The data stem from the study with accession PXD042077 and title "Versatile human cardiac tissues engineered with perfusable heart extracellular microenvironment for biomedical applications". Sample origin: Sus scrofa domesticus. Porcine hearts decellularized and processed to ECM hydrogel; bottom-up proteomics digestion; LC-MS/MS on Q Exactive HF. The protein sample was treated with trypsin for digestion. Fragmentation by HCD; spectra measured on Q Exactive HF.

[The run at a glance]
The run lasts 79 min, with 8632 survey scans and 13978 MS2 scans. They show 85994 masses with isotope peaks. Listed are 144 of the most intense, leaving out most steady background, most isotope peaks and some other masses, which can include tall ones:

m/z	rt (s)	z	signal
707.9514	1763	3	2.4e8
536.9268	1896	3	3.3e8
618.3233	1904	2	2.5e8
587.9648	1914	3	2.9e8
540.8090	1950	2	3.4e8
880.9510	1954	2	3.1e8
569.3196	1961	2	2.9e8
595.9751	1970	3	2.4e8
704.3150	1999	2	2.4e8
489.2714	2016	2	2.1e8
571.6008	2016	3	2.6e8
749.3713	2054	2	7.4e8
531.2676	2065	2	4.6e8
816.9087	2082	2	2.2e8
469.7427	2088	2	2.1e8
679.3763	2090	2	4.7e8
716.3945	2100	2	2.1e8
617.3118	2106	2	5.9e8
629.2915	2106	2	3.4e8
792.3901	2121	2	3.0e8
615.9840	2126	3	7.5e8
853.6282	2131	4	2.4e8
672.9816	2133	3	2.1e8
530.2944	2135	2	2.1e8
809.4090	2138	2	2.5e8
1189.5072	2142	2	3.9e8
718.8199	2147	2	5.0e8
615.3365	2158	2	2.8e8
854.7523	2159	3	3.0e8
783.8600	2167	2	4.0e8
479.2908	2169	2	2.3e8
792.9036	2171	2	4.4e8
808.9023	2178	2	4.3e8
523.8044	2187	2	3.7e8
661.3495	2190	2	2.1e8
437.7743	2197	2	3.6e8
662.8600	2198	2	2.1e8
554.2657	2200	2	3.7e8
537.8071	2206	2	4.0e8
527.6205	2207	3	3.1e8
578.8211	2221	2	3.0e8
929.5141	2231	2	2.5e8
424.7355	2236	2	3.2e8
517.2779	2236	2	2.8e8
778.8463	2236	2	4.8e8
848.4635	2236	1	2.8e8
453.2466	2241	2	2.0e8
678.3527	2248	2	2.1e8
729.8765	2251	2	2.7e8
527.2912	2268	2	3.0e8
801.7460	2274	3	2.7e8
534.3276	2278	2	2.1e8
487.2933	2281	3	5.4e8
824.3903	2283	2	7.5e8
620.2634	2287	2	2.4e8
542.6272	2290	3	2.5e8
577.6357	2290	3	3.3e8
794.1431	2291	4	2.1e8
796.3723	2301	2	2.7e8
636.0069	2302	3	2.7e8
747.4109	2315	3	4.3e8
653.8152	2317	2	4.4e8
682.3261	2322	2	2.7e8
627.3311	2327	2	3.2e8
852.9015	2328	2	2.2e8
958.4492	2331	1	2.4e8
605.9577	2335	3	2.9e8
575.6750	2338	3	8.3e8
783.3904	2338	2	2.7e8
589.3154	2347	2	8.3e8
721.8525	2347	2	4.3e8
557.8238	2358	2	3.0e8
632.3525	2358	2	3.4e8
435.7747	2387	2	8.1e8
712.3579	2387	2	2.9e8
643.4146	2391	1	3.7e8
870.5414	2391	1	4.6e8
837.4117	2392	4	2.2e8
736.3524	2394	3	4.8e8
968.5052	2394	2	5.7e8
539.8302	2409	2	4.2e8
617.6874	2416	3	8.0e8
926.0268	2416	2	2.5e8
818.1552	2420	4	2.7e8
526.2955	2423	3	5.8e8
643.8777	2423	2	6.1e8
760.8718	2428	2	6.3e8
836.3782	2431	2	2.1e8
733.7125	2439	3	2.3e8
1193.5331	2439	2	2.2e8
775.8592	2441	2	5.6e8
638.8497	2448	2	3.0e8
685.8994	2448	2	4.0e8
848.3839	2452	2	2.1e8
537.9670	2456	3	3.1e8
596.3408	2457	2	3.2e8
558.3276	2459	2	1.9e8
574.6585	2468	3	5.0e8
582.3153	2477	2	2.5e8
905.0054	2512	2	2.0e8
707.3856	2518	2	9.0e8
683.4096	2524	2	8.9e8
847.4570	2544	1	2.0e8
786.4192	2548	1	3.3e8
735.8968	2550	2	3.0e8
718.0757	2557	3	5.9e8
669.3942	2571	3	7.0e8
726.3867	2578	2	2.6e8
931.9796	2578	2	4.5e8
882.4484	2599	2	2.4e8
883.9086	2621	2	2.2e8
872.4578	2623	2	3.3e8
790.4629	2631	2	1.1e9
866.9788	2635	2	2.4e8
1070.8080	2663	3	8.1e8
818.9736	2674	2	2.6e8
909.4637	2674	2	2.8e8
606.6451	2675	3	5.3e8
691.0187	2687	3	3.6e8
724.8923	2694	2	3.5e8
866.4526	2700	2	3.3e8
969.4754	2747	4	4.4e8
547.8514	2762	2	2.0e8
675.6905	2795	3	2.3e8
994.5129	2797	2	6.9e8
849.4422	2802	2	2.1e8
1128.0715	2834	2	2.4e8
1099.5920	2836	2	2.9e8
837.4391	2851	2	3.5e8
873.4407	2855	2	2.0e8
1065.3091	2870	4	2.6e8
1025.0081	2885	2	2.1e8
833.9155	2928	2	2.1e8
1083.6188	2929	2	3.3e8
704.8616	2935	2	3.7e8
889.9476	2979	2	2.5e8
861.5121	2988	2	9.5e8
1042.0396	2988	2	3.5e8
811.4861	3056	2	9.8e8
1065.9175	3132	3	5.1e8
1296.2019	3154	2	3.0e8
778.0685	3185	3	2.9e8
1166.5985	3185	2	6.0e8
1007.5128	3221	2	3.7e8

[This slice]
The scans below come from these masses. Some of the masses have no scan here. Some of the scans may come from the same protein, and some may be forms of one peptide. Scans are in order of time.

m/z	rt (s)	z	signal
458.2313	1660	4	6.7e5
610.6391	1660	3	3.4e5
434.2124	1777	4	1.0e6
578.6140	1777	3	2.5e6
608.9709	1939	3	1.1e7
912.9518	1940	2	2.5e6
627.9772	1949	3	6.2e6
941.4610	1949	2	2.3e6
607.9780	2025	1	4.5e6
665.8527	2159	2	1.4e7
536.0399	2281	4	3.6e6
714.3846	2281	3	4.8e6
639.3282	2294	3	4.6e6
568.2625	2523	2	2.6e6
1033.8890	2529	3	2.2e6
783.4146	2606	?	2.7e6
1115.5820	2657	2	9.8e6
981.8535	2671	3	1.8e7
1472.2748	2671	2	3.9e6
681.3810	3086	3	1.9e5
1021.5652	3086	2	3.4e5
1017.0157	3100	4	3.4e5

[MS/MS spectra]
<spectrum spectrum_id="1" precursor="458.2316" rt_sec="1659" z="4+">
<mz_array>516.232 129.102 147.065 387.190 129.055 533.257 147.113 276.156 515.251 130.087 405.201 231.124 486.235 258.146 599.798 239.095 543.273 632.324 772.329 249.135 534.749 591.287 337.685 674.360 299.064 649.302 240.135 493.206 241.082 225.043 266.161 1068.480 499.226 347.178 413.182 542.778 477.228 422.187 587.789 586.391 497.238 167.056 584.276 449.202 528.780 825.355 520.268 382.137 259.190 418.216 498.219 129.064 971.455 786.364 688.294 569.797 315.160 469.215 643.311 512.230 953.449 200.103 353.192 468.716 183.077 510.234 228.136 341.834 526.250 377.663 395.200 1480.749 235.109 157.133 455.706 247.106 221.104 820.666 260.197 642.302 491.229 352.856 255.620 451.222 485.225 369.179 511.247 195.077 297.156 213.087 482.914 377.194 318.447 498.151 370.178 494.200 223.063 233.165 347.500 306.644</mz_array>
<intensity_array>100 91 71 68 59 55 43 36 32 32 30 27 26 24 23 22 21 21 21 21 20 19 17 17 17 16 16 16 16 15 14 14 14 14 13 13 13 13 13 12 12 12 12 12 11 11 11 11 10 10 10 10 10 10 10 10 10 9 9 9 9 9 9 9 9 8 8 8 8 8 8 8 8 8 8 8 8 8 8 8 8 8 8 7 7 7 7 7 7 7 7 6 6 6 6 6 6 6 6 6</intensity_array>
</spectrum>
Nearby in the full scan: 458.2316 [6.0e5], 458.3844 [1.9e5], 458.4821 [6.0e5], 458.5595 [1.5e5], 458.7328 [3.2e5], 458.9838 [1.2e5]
Likeliest peptide: KHEDFDKAINVQEEK
Certainty: 0.99
Peak assignments: {"147.113": "y1", "276.156": "y2", "405.201": "y3", "533.257": "y4", "632.324": "y5", "266.161": "b2", "395.200": "b3", "510.234": "b4", "255.620": "b4^2", "772.329": "b6", "971.455": "b8", "486.235": "b8^2", "542.778": "b9^2", "599.798": "b10^2", "129.102": "y1-H2O", "130.087": "y1-NH3", "258.146": "y2-H2O", "387.190": "y3-H2O", "515.251": "y4-H2O", "516.232": "y4-NH3", "249.135": "b2-NH3", "377.194": "b3-H2O", "493.206": "b4-NH3", "247.106": "b4-NH3^2", "377.663": "b6-H2O^2", "953.449": "b8-H2O", "477.228": "b8-H2O^2", "591.287": "b10-NH3^2", "228.136": "internal IN", "382.137": "internal HED"}

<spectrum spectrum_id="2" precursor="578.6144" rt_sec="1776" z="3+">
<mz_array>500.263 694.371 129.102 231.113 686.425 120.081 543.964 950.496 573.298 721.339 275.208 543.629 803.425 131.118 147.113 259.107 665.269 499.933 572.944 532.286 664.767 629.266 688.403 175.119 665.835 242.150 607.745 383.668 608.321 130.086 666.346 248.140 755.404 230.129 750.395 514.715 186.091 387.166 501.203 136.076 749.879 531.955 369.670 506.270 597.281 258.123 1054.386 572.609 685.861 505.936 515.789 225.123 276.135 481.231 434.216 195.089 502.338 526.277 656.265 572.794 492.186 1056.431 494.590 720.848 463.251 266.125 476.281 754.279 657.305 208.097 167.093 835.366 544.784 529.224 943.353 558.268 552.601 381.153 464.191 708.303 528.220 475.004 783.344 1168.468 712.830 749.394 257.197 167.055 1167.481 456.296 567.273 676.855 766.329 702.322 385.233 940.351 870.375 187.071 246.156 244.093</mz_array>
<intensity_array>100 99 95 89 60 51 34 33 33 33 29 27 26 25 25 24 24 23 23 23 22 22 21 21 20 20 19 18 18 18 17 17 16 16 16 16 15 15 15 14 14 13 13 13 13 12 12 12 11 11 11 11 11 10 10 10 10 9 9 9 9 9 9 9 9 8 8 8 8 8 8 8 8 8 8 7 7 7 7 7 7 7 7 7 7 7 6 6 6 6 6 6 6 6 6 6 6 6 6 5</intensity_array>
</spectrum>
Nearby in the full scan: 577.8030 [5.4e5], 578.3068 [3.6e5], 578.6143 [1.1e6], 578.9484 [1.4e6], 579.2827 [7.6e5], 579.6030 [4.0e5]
Likeliest peptide: QFQDAGHFDADNIKK
Certainty: 0.99
Peak assignments: {"147.113": "y1", "275.208": "y2", "502.338": "y4", "688.403": "y6", "803.425": "y7", "950.496": "y8", "572.794": "y10^2", "608.321": "y11^2", "665.835": "y12^2", "276.135": "b2", "129.102": "y1-H2O", "130.086": "y1-NH3", "257.197": "y2-H2O", "657.305": "y12-NH3^2", "720.848": "y13-H2O^2", "721.339": "y13-NH3^2", "258.123": "b2-H2O", "259.107": "b2-NH3", "387.166": "b3-NH3", "501.203": "b4-H2O", "629.266": "b6-H2O", "766.329": "b7-H2O", "383.668": "b7-H2O^2", "514.715": "b9-H2O^2", "607.745": "b11-H2O^2", "664.767": "b12-H2O^2", "665.269": "b12-NH3^2", "248.140": "a2", "572.609": "precursor-H2O^3", "572.944": "precursor-NH3^3", "244.093": "internal DAG", "266.125": "internal AGH", "381.153": "internal DAGH", "120.081": "immonium F"}

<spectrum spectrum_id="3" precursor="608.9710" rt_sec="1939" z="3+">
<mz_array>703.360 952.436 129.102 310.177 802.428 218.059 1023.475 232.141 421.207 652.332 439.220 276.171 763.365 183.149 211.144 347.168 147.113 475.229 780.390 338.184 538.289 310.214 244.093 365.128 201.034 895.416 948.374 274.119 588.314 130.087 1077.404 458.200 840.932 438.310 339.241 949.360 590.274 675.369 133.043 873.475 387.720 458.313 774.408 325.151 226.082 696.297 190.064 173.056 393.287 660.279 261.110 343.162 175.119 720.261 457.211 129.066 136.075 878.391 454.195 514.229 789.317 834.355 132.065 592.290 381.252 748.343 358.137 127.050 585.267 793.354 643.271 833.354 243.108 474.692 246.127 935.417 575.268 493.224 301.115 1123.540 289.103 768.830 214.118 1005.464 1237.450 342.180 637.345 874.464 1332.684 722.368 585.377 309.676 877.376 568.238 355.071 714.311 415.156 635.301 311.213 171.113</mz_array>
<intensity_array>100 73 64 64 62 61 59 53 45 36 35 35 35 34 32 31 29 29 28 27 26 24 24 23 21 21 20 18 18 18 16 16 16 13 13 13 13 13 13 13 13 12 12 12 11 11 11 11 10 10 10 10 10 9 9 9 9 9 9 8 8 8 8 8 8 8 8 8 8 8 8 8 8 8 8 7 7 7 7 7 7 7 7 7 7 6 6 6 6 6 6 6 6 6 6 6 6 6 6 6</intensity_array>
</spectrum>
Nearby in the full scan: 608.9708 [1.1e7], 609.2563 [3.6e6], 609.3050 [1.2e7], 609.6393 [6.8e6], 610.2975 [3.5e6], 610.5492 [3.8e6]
Likeliest peptide: GC(+57.02)FKPIVAGDQNVEYK
Certainty: 0.99
Peak assignments: {"147.113": "y1", "310.177": "y2", "439.220": "y3", "538.289": "y4", "652.332": "y5", "780.390": "y6", "895.416": "y7", "952.436": "y8", "1023.475": "y9", "1332.684": "y12", "218.059": "b2", "365.128": "b3", "493.224": "b4", "590.274": "b5", "703.360": "b6", "802.428": "b7", "129.102": "y1-H2O", "130.087": "y1-NH3", "421.207": "y3-H2O", "635.301": "y5-NH3", "763.365": "y6-NH3", "878.391": "y7-NH3", "935.417": "y8-NH3", "1005.464": "y9-H2O", "190.064": "a2", "675.369": "a6", "129.066": "internal AG", "171.113": "internal VA", "173.056": "internal GD", "183.149": "internal PI-CO", "211.144": "internal PI", "214.118": "internal NV", "243.108": "internal QN", "244.093": "internal DQ", "276.171": "internal FK", "301.115": "internal GDQ", "310.214": "internal PIV", "325.151": "internal NVE-H2O", "339.241": "internal KPI", "342.180": "internal QNV", "343.162": "internal NVE", "358.137": "internal DQN", "381.252": "internal PIVA", "415.156": "internal GDQN", "438.310": "internal KPIV", "133.043": "immonium C(cam)", "136.075": "immonium Y"}

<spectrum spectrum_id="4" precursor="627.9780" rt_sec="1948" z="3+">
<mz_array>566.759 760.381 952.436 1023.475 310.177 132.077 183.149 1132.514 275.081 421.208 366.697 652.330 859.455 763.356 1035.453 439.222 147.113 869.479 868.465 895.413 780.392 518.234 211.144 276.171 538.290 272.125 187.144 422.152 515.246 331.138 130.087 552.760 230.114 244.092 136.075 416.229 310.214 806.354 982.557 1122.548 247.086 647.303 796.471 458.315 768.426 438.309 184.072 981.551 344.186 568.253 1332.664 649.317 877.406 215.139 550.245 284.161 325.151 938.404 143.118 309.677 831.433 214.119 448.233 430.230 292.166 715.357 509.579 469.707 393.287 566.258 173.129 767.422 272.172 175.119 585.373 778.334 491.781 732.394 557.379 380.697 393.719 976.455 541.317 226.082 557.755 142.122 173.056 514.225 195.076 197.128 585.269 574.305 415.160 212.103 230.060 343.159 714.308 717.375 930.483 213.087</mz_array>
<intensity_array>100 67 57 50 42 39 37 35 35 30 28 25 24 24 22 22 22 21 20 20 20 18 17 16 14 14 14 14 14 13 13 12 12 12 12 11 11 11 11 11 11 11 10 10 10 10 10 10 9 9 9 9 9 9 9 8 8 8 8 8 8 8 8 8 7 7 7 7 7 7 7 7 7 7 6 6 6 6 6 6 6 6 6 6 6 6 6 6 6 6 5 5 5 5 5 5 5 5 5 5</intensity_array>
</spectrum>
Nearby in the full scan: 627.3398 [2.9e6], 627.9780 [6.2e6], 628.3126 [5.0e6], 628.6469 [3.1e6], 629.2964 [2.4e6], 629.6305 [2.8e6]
Against scan 3, the neutral mass is about 57.02 Da heavier. The peaks in common include that scan's y3, y4, y5, y6, y7, y8, y9 and y12. Moved by the same mass: scan 3's b2 to 275.081, b3 to 422.152, b4 to 550.245, b5 to 647.303, b6 to 760.381.
Likeliest peptide: (+57.02)-GC(+57.02)FKPIVAGDQNVEYK
Certainty: 0.90
Peak assignments: {"147.113": "y1", "310.177": "y2", "439.222": "y3", "538.290": "y4", "652.330": "y5", "780.392": "y6", "895.413": "y7", "952.436": "y8", "1023.475": "y9", "1122.548": "y10", "1332.664": "y12", "275.081": "b2", "422.152": "b3", "550.245": "b4", "647.303": "b5", "760.381": "b6", "380.697": "b6^2", "859.455": "b7", "430.230": "b7^2", "930.483": "b8", "130.087": "y1-NH3", "292.166": "y2-H2O", "421.208": "y3-H2O", "763.356": "y6-NH3", "877.406": "y7-H2O", "552.760": "y10-H2O^2", "247.086": "a2", "173.056": "internal GD", "183.149": "internal PI-CO", "211.144": "internal PI", "214.119": "internal NV", "244.092": "internal DQ", "276.171": "internal FK", "310.214": "internal PIV", "325.151": "internal NVE-H2O", "343.159": "internal NVE", "415.160": "internal GDQN", "438.309": "internal KPIV", "136.075": "immonium Y"}

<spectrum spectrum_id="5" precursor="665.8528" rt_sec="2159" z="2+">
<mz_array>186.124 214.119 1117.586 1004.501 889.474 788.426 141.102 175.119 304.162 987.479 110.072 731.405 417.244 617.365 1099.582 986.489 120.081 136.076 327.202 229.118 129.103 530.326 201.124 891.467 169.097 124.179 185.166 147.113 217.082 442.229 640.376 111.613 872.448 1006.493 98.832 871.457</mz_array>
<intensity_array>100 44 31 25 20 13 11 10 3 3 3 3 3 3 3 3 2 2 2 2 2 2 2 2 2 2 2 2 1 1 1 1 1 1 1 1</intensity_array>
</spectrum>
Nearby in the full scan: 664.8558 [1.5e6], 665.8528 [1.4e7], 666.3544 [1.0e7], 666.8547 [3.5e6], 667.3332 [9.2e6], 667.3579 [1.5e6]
Likeliest peptide: (+57.02)-GVIDTGNSLIER
Certainty: 0.70
Peak assignments: {"175.119": "y1", "304.162": "y2", "417.244": "y3", "530.326": "y4", "617.365": "y5", "731.405": "y6", "788.426": "y7", "889.474": "y8", "1004.501": "y9", "1117.586": "y10", "214.119": "b2", "327.202": "b3", "442.229": "b4", "871.457": "y8-H2O", "872.448": "y8-NH3", "986.489": "y9-H2O", "987.479": "y9-NH3", "1099.582": "y10-H2O", "186.124": "a2", "201.124": "internal SL", "217.082": "internal DT", "229.118": "internal ID"}

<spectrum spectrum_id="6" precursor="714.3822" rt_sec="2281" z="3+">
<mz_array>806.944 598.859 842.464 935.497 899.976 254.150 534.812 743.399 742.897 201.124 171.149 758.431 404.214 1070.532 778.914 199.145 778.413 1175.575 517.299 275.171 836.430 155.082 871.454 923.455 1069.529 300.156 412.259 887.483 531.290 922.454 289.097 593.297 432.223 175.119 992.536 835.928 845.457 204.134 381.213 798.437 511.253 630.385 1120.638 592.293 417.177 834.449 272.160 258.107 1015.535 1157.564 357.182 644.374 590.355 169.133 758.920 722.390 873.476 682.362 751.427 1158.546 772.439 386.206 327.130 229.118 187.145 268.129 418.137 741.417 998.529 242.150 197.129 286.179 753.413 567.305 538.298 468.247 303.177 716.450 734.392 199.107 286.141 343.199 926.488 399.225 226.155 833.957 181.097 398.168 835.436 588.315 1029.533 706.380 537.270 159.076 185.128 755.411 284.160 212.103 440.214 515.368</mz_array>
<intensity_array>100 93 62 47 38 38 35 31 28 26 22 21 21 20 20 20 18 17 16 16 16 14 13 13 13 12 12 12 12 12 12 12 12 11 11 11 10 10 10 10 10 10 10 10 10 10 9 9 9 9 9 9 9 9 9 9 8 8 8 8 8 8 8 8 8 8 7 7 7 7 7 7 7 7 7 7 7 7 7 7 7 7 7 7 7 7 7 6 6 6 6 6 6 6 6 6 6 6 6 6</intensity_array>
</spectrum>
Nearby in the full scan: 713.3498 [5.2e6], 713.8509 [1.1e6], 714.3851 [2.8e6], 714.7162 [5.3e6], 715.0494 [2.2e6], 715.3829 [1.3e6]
Likeliest peptide: GTIADAPGFDPLRDAEVLRK
Certainty: 0.90
Peak assignments: {"515.368": "y4", "598.859": "y10^2", "806.944": "y14^2", "842.464": "y15^2", "899.976": "y16^2", "935.497": "y17^2", "159.076": "b2", "272.160": "b3", "343.199": "b4", "798.437": "y14-NH3^2", "833.957": "y15-NH3^2", "926.488": "y17-H2O^2", "254.150": "b3-H2O", "440.214": "b5-H2O", "511.253": "b6-H2O", "258.107": "internal ADA", "286.179": "internal TIA", "300.156": "internal IAD", "417.177": "internal PGFD"}

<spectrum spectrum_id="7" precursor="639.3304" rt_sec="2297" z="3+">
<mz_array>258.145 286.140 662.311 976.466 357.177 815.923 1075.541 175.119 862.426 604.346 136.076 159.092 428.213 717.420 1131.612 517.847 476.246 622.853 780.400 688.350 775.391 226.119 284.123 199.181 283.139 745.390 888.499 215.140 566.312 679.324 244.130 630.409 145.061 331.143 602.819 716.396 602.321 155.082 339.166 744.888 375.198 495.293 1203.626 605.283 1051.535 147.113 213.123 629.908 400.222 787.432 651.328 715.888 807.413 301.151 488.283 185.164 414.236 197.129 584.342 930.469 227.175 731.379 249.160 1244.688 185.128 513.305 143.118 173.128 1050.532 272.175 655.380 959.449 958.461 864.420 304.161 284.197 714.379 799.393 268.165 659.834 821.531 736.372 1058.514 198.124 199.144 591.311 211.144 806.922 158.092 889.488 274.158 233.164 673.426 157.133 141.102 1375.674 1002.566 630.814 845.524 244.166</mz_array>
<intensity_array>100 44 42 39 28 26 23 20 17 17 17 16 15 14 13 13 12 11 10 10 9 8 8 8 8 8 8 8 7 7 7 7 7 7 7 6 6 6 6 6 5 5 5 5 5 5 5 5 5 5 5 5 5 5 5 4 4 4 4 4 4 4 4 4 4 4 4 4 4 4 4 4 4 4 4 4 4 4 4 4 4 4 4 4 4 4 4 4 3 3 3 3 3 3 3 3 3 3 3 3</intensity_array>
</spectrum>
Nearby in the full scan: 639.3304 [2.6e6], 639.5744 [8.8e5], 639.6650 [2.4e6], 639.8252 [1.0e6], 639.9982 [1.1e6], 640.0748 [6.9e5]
Likeliest peptide: (+57.02)-DLAALGDKVNSLGETAER
Certainty: 0.70
Peak assignments: {"175.119": "y1", "304.161": "y2", "375.198": "y3", "476.246": "y4", "605.283": "y5", "662.311": "y6", "775.391": "y7", "862.426": "y8", "976.466": "y9", "1075.541": "y10", "1203.626": "y11", "602.321": "y11^2", "659.834": "y12^2", "1375.674": "y13", "688.350": "y13^2", "744.888": "y14^2", "780.400": "y15^2", "815.923": "y16^2", "286.140": "b2", "357.177": "b3", "428.213": "b4", "806.922": "b16^2", "158.092": "y1-NH3", "958.461": "y9-H2O", "959.449": "y9-NH3", "1058.514": "y10-NH3", "651.328": "y12-NH3^2", "736.372": "y14-NH3^2", "807.413": "y16-NH3^2", "339.166": "b3-H2O", "145.061": "a1", "258.145": "a2", "400.222": "a4", "157.133": "internal LA-CO", "185.128": "internal LA", "244.130": "internal DK", "301.151": "internal GDK", "414.236": "internal LGDK", "602.819": "y11^2 13C", "745.390": "y14^2 13C"}

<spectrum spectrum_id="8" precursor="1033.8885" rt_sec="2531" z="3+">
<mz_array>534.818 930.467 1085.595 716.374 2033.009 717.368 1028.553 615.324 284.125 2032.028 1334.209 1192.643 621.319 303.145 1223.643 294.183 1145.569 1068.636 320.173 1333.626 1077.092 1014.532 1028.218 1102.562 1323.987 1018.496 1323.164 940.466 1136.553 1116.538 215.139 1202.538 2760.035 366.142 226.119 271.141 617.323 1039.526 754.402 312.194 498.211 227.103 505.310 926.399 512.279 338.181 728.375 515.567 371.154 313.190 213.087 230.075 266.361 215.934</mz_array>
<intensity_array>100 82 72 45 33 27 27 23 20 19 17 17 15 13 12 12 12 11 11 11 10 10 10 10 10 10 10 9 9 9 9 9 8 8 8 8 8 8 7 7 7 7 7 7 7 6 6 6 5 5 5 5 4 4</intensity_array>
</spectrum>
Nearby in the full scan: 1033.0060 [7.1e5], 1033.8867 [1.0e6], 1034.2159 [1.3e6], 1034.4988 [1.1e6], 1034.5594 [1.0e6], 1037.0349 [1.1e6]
Likeliest peptide: YRIPADVDPLTITSSLSSDGVLTVNGPRR
Certainty: 0.60
Peak assignments: {"1068.636": "y10", "534.818": "y10^2", "1085.595": "y21^2", "1192.643": "y23^2", "1334.209": "y26^2", "320.173": "b2", "716.374": "b6", "930.467": "b8", "2032.028": "b19", "1028.553": "y20-NH3^2", "1077.092": "y21-NH3^2", "303.145": "b2-NH3", "1223.643": "b11-H2O", "1028.218": "precursor-NH3^3", "213.087": "internal DP", "215.139": "internal LT", "271.141": "internal VNG", "284.125": "internal PAD", "294.183": "internal PLT-H2O", "312.194": "internal PLT"}

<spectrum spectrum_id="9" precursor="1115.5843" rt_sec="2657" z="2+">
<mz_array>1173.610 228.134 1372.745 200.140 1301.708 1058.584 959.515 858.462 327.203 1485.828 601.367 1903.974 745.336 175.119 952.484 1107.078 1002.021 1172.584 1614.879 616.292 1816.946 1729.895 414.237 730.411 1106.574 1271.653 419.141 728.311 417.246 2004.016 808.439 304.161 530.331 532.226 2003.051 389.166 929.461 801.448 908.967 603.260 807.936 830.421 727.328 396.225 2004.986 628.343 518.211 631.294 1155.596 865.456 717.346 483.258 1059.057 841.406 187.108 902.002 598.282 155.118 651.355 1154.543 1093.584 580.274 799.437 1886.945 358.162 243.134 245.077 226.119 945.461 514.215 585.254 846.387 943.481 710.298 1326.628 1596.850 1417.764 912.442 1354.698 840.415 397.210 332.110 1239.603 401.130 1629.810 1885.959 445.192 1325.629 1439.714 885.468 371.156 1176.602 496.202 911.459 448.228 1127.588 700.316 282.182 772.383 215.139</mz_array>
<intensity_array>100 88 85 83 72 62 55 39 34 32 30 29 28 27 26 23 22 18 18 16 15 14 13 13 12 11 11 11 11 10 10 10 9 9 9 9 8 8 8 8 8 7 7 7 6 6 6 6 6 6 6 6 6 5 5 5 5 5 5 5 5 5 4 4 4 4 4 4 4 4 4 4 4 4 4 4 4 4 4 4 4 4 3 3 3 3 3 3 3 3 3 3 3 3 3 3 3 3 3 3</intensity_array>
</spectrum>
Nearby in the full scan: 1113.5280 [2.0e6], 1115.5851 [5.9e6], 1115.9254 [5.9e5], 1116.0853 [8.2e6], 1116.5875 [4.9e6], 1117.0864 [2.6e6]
Likeliest peptide: (+57.02)-GLVSSDELAKDVTGAEALLER
Certainty: 0.40
Peak assignments: {"175.119": "y1", "304.161": "y2", "417.246": "y3", "530.331": "y4", "601.367": "y5", "730.411": "y6", "801.448": "y7", "858.462": "y8", "959.515": "y9", "1058.584": "y10", "1173.610": "y11", "1301.708": "y12", "651.355": "y12^2", "1372.745": "y13", "1485.828": "y14", "1614.879": "y15", "807.936": "y15^2", "1729.895": "y16", "865.456": "y16^2", "1816.946": "y17", "908.967": "y17^2", "1903.974": "y18", "952.484": "y18^2", "2003.051": "y19", "1002.021": "y19^2", "228.134": "b2", "327.203": "b3", "414.237": "b4", "616.292": "b6", "745.336": "b7", "929.461": "b9", "1172.584": "b11", "1271.653": "b12", "1629.810": "b16", "1155.596": "y11-H2O", "1596.850": "y15-H2O", "1885.959": "y18-H2O", "1886.945": "y18-NH3", "943.481": "y18-H2O^2", "396.225": "b4-H2O", "483.258": "b5-H2O", "598.282": "b6-H2O", "727.328": "b7-H2O", "840.415": "b8-H2O", "911.459": "b9-H2O", "1354.698": "b13-H2O", "200.140": "a2", "717.346": "a7", "1106.574": "precursor-H2O^2", "1107.078": "precursor-NH3^2", "187.108": "internal VS", "215.139": "internal EL-CO", "243.134": "internal EL", "245.077": "internal DE", "332.110": "internal SDE", "358.162": "internal DEL", "389.166": "internal VSSD", "419.141": "internal SSDE", "445.192": "internal SDEL", "808.439": "y15^2 13C"}

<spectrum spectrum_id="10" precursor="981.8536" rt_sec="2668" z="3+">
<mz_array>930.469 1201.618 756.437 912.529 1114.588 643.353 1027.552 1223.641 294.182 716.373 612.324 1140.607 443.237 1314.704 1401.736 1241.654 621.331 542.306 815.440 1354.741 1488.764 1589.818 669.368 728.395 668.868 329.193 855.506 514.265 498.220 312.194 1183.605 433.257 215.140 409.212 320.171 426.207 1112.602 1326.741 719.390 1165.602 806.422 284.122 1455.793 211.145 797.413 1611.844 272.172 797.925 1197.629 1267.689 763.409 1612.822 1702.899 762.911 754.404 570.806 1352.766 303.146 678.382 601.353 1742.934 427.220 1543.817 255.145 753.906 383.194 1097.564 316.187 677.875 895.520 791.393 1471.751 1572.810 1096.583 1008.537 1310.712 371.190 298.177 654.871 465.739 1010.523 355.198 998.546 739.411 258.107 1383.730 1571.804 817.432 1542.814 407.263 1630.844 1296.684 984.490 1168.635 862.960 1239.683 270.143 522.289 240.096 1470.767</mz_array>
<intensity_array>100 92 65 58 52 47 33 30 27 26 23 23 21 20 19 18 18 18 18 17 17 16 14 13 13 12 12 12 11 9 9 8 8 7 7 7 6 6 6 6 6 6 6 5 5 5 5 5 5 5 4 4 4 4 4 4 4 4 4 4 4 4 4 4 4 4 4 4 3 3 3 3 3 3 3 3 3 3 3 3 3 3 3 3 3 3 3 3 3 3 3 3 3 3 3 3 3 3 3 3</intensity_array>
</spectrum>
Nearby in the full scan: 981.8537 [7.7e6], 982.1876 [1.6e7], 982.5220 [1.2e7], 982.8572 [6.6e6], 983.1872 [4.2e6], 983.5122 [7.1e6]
Likeliest peptide: YRIPADVDPLTITSSLSSDGVLTVNGPR
Certainty: 0.99
Peak assignments: {"272.172": "y2", "329.193": "y3", "443.237": "y4", "542.306": "y5", "643.353": "y6", "756.437": "y7", "855.506": "y8", "912.529": "y9", "1027.552": "y10", "1114.588": "y11", "1201.618": "y12", "1314.704": "y13", "1401.736": "y14", "1488.764": "y15", "1589.818": "y16", "1702.899": "y17", "320.171": "b2", "433.257": "b3", "716.373": "b6", "815.440": "b7", "930.469": "b8", "465.739": "b8^2", "514.265": "b9^2", "1140.607": "b10", "570.806": "b10^2", "1241.654": "b11", "621.331": "b11^2", "1354.741": "b12", "677.875": "b12^2", "1455.793": "b13", "728.395": "b13^2", "1542.814": "b14", "1742.934": "b16", "255.145": "y2-NH3", "426.207": "y4-NH3", "739.411": "y7-NH3", "1010.523": "y10-NH3", "1096.583": "y11-H2O", "1097.564": "y11-NH3", "1183.605": "y12-H2O", "1296.684": "y13-H2O", "1383.730": "y14-H2O", "1470.767": "y15-H2O", "1471.751": "y15-NH3", "1571.804": "y16-H2O", "998.546": "y20-H2O^2", "303.146": "b2-NH3", "1223.641": "b11-H2O", "612.324": "b11-H2O^2", "668.868": "b12-H2O^2", "719.390": "b13-H2O^2", "762.911": "b14-H2O^2", "1611.844": "b15-H2O", "1612.822": "b15-NH3", "806.422": "b15-H2O^2", "862.960": "b16-H2O^2", "1326.741": "a12", "211.145": "internal IP", "215.140": "internal LT", "284.122": "internal PAD", "294.182": "internal PLT-H2O", "298.177": "internal TIT-H2O", "312.194": "internal PLT", "316.187": "internal TIT", "383.194": "internal PADV", "427.220": "internal DPLT", "498.220": "internal PADVD", "669.368": "b12-H2O^2 13C", "678.382": "b12^2 13C", "763.409": "b14-H2O^2 13C", "1543.817": "b14 13C", "1572.810": "y16-H2O 13C"}

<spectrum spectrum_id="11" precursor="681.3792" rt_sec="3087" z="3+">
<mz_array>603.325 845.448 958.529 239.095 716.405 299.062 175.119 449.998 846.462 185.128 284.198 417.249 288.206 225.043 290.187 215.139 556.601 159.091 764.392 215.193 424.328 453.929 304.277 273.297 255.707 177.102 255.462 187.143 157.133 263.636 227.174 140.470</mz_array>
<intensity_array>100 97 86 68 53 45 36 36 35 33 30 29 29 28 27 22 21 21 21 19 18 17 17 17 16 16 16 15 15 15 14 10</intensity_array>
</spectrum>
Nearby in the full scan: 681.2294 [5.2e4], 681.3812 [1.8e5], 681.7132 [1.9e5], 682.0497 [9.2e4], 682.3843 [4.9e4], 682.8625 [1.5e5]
Likeliest peptide: LAVLSEESAALLELWELR
Certainty: 0.99
Peak assignments: {"175.119": "y1", "288.206": "y2", "417.249": "y3", "603.325": "y4", "716.405": "y5", "845.448": "y6", "958.529": "y7", "185.128": "b2", "284.198": "b3", "157.133": "a2", "227.174": "internal LL", "159.091": "immonium W"}

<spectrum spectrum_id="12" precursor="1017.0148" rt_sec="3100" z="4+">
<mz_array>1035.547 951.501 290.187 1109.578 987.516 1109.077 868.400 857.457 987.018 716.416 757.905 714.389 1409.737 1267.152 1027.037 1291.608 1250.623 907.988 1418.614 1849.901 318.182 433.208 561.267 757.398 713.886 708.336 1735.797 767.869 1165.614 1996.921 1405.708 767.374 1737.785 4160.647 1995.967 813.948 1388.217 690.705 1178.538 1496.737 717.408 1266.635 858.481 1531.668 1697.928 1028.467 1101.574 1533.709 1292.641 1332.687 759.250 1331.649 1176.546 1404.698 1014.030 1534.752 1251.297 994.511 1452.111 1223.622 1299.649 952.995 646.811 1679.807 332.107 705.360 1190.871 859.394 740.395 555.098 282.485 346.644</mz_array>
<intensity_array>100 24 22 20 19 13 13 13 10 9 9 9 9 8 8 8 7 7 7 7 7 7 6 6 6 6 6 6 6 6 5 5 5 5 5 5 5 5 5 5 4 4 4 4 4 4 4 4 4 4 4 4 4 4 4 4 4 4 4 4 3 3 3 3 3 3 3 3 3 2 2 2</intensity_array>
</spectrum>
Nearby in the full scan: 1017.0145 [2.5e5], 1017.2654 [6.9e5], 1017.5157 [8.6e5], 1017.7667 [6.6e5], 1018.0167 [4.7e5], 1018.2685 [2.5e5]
Likeliest peptide: (+57.02)-LFDQFFGEHLLESDLFPASTSLSPFYFRPPSFLR
Certainty: 0.70
Peak assignments: {"716.416": "y6", "713.886": "y11^2", "757.398": "y12^2", "813.948": "y13^2", "857.457": "y14^2", "907.988": "y15^2", "951.501": "y16^2", "987.018": "y17^2", "1035.547": "y18^2", "690.705": "y18^3", "1109.077": "y19^2", "1165.614": "y20^2", "1266.635": "y22^2", "318.182": "b2", "433.208": "b3", "561.267": "b4", "708.336": "b5", "1178.538": "b9", "1291.608": "b10", "1404.698": "b11", "767.374": "b12^2", "1735.797": "b14", "868.400": "b14^2", "1995.967": "b16", "1176.546": "b20^2", "1409.737": "y11-NH3", "705.360": "y11-NH3^2", "1027.037": "y18-NH3^2", "859.394": "b14-H2O^2", "290.187": "a2", "332.107": "internal ESD", "714.389": "y11^2 13C", "757.905": "y12^2 13C", "767.869": "b12^2 13C", "987.516": "y17^2 13C", "1109.578": "y19^2 13C", "1405.708": "b11 13C"}

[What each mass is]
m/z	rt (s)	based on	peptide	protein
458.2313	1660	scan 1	KHEDFDKAINVQEEK	SPTAN1
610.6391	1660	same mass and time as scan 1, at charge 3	KHEDFDKAINVQEEK	SPTAN1
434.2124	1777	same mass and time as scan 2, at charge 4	QFQDAGHFDADNIKK	SPTAN1
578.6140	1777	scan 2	QFQDAGHFDADNIKK	SPTAN1
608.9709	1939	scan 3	GC(+57.02)FKPIVAGDQNVEYK	FHL1
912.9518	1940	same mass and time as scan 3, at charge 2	GC(+57.02)FKPIVAGDQNVEYK	FHL1
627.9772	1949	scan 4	(+57.02)-GC(+57.02)FKPIVAGDQNVEYK	FHL1
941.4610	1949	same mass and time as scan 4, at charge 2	(+57.02)-GC(+57.02)FKPIVAGDQNVEYK	FHL1
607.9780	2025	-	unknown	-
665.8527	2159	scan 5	(+57.02)-GVIDTGNSLIER (uncertain)	SPTAN1, if the peptide is right
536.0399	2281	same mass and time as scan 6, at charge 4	GTIADAPGFDPLRDAEVLRK	Annexin (A0A480XZU6)
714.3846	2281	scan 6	GTIADAPGFDPLRDAEVLRK	Annexin (A0A480XZU6)
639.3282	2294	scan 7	(+57.02)-DLAALGDKVNSLGETAER (uncertain)	SPTAN1, if the peptide is right
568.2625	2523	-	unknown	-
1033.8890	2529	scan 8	YRIPADVDPLTITSSLSSDGVLTVNGPRR (uncertain)	CRYAB, if the peptide is right
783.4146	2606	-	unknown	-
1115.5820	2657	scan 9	(+57.02)-GLVSSDELAKDVTGAEALLER (only a guess)	SPTAN1, if the peptide is right
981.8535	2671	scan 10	YRIPADVDPLTITSSLSSDGVLTVNGPR	CRYAB
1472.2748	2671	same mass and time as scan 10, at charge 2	YRIPADVDPLTITSSLSSDGVLTVNGPR	CRYAB
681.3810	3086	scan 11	LAVLSEESAALLELWELR	SPTAN1
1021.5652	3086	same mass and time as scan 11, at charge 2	LAVLSEESAALLELWELR	SPTAN1
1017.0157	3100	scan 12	(+57.02)-LFDQFFGEHLLESDLFPASTSLSPFYFRPPSFLR (uncertain)	CRYAB, if the peptide is right

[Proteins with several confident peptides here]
- Scans 1, 2 and 11: 3 peptides of Spectrin alpha chain, non-erythrocytic 1 (SPTAN1, A0A8D1ZZX4). These scans cover residues 454-471, 755-769 and 1498-1512 of its 2510 residues. Scans 5, 7 and 9 may belong here too.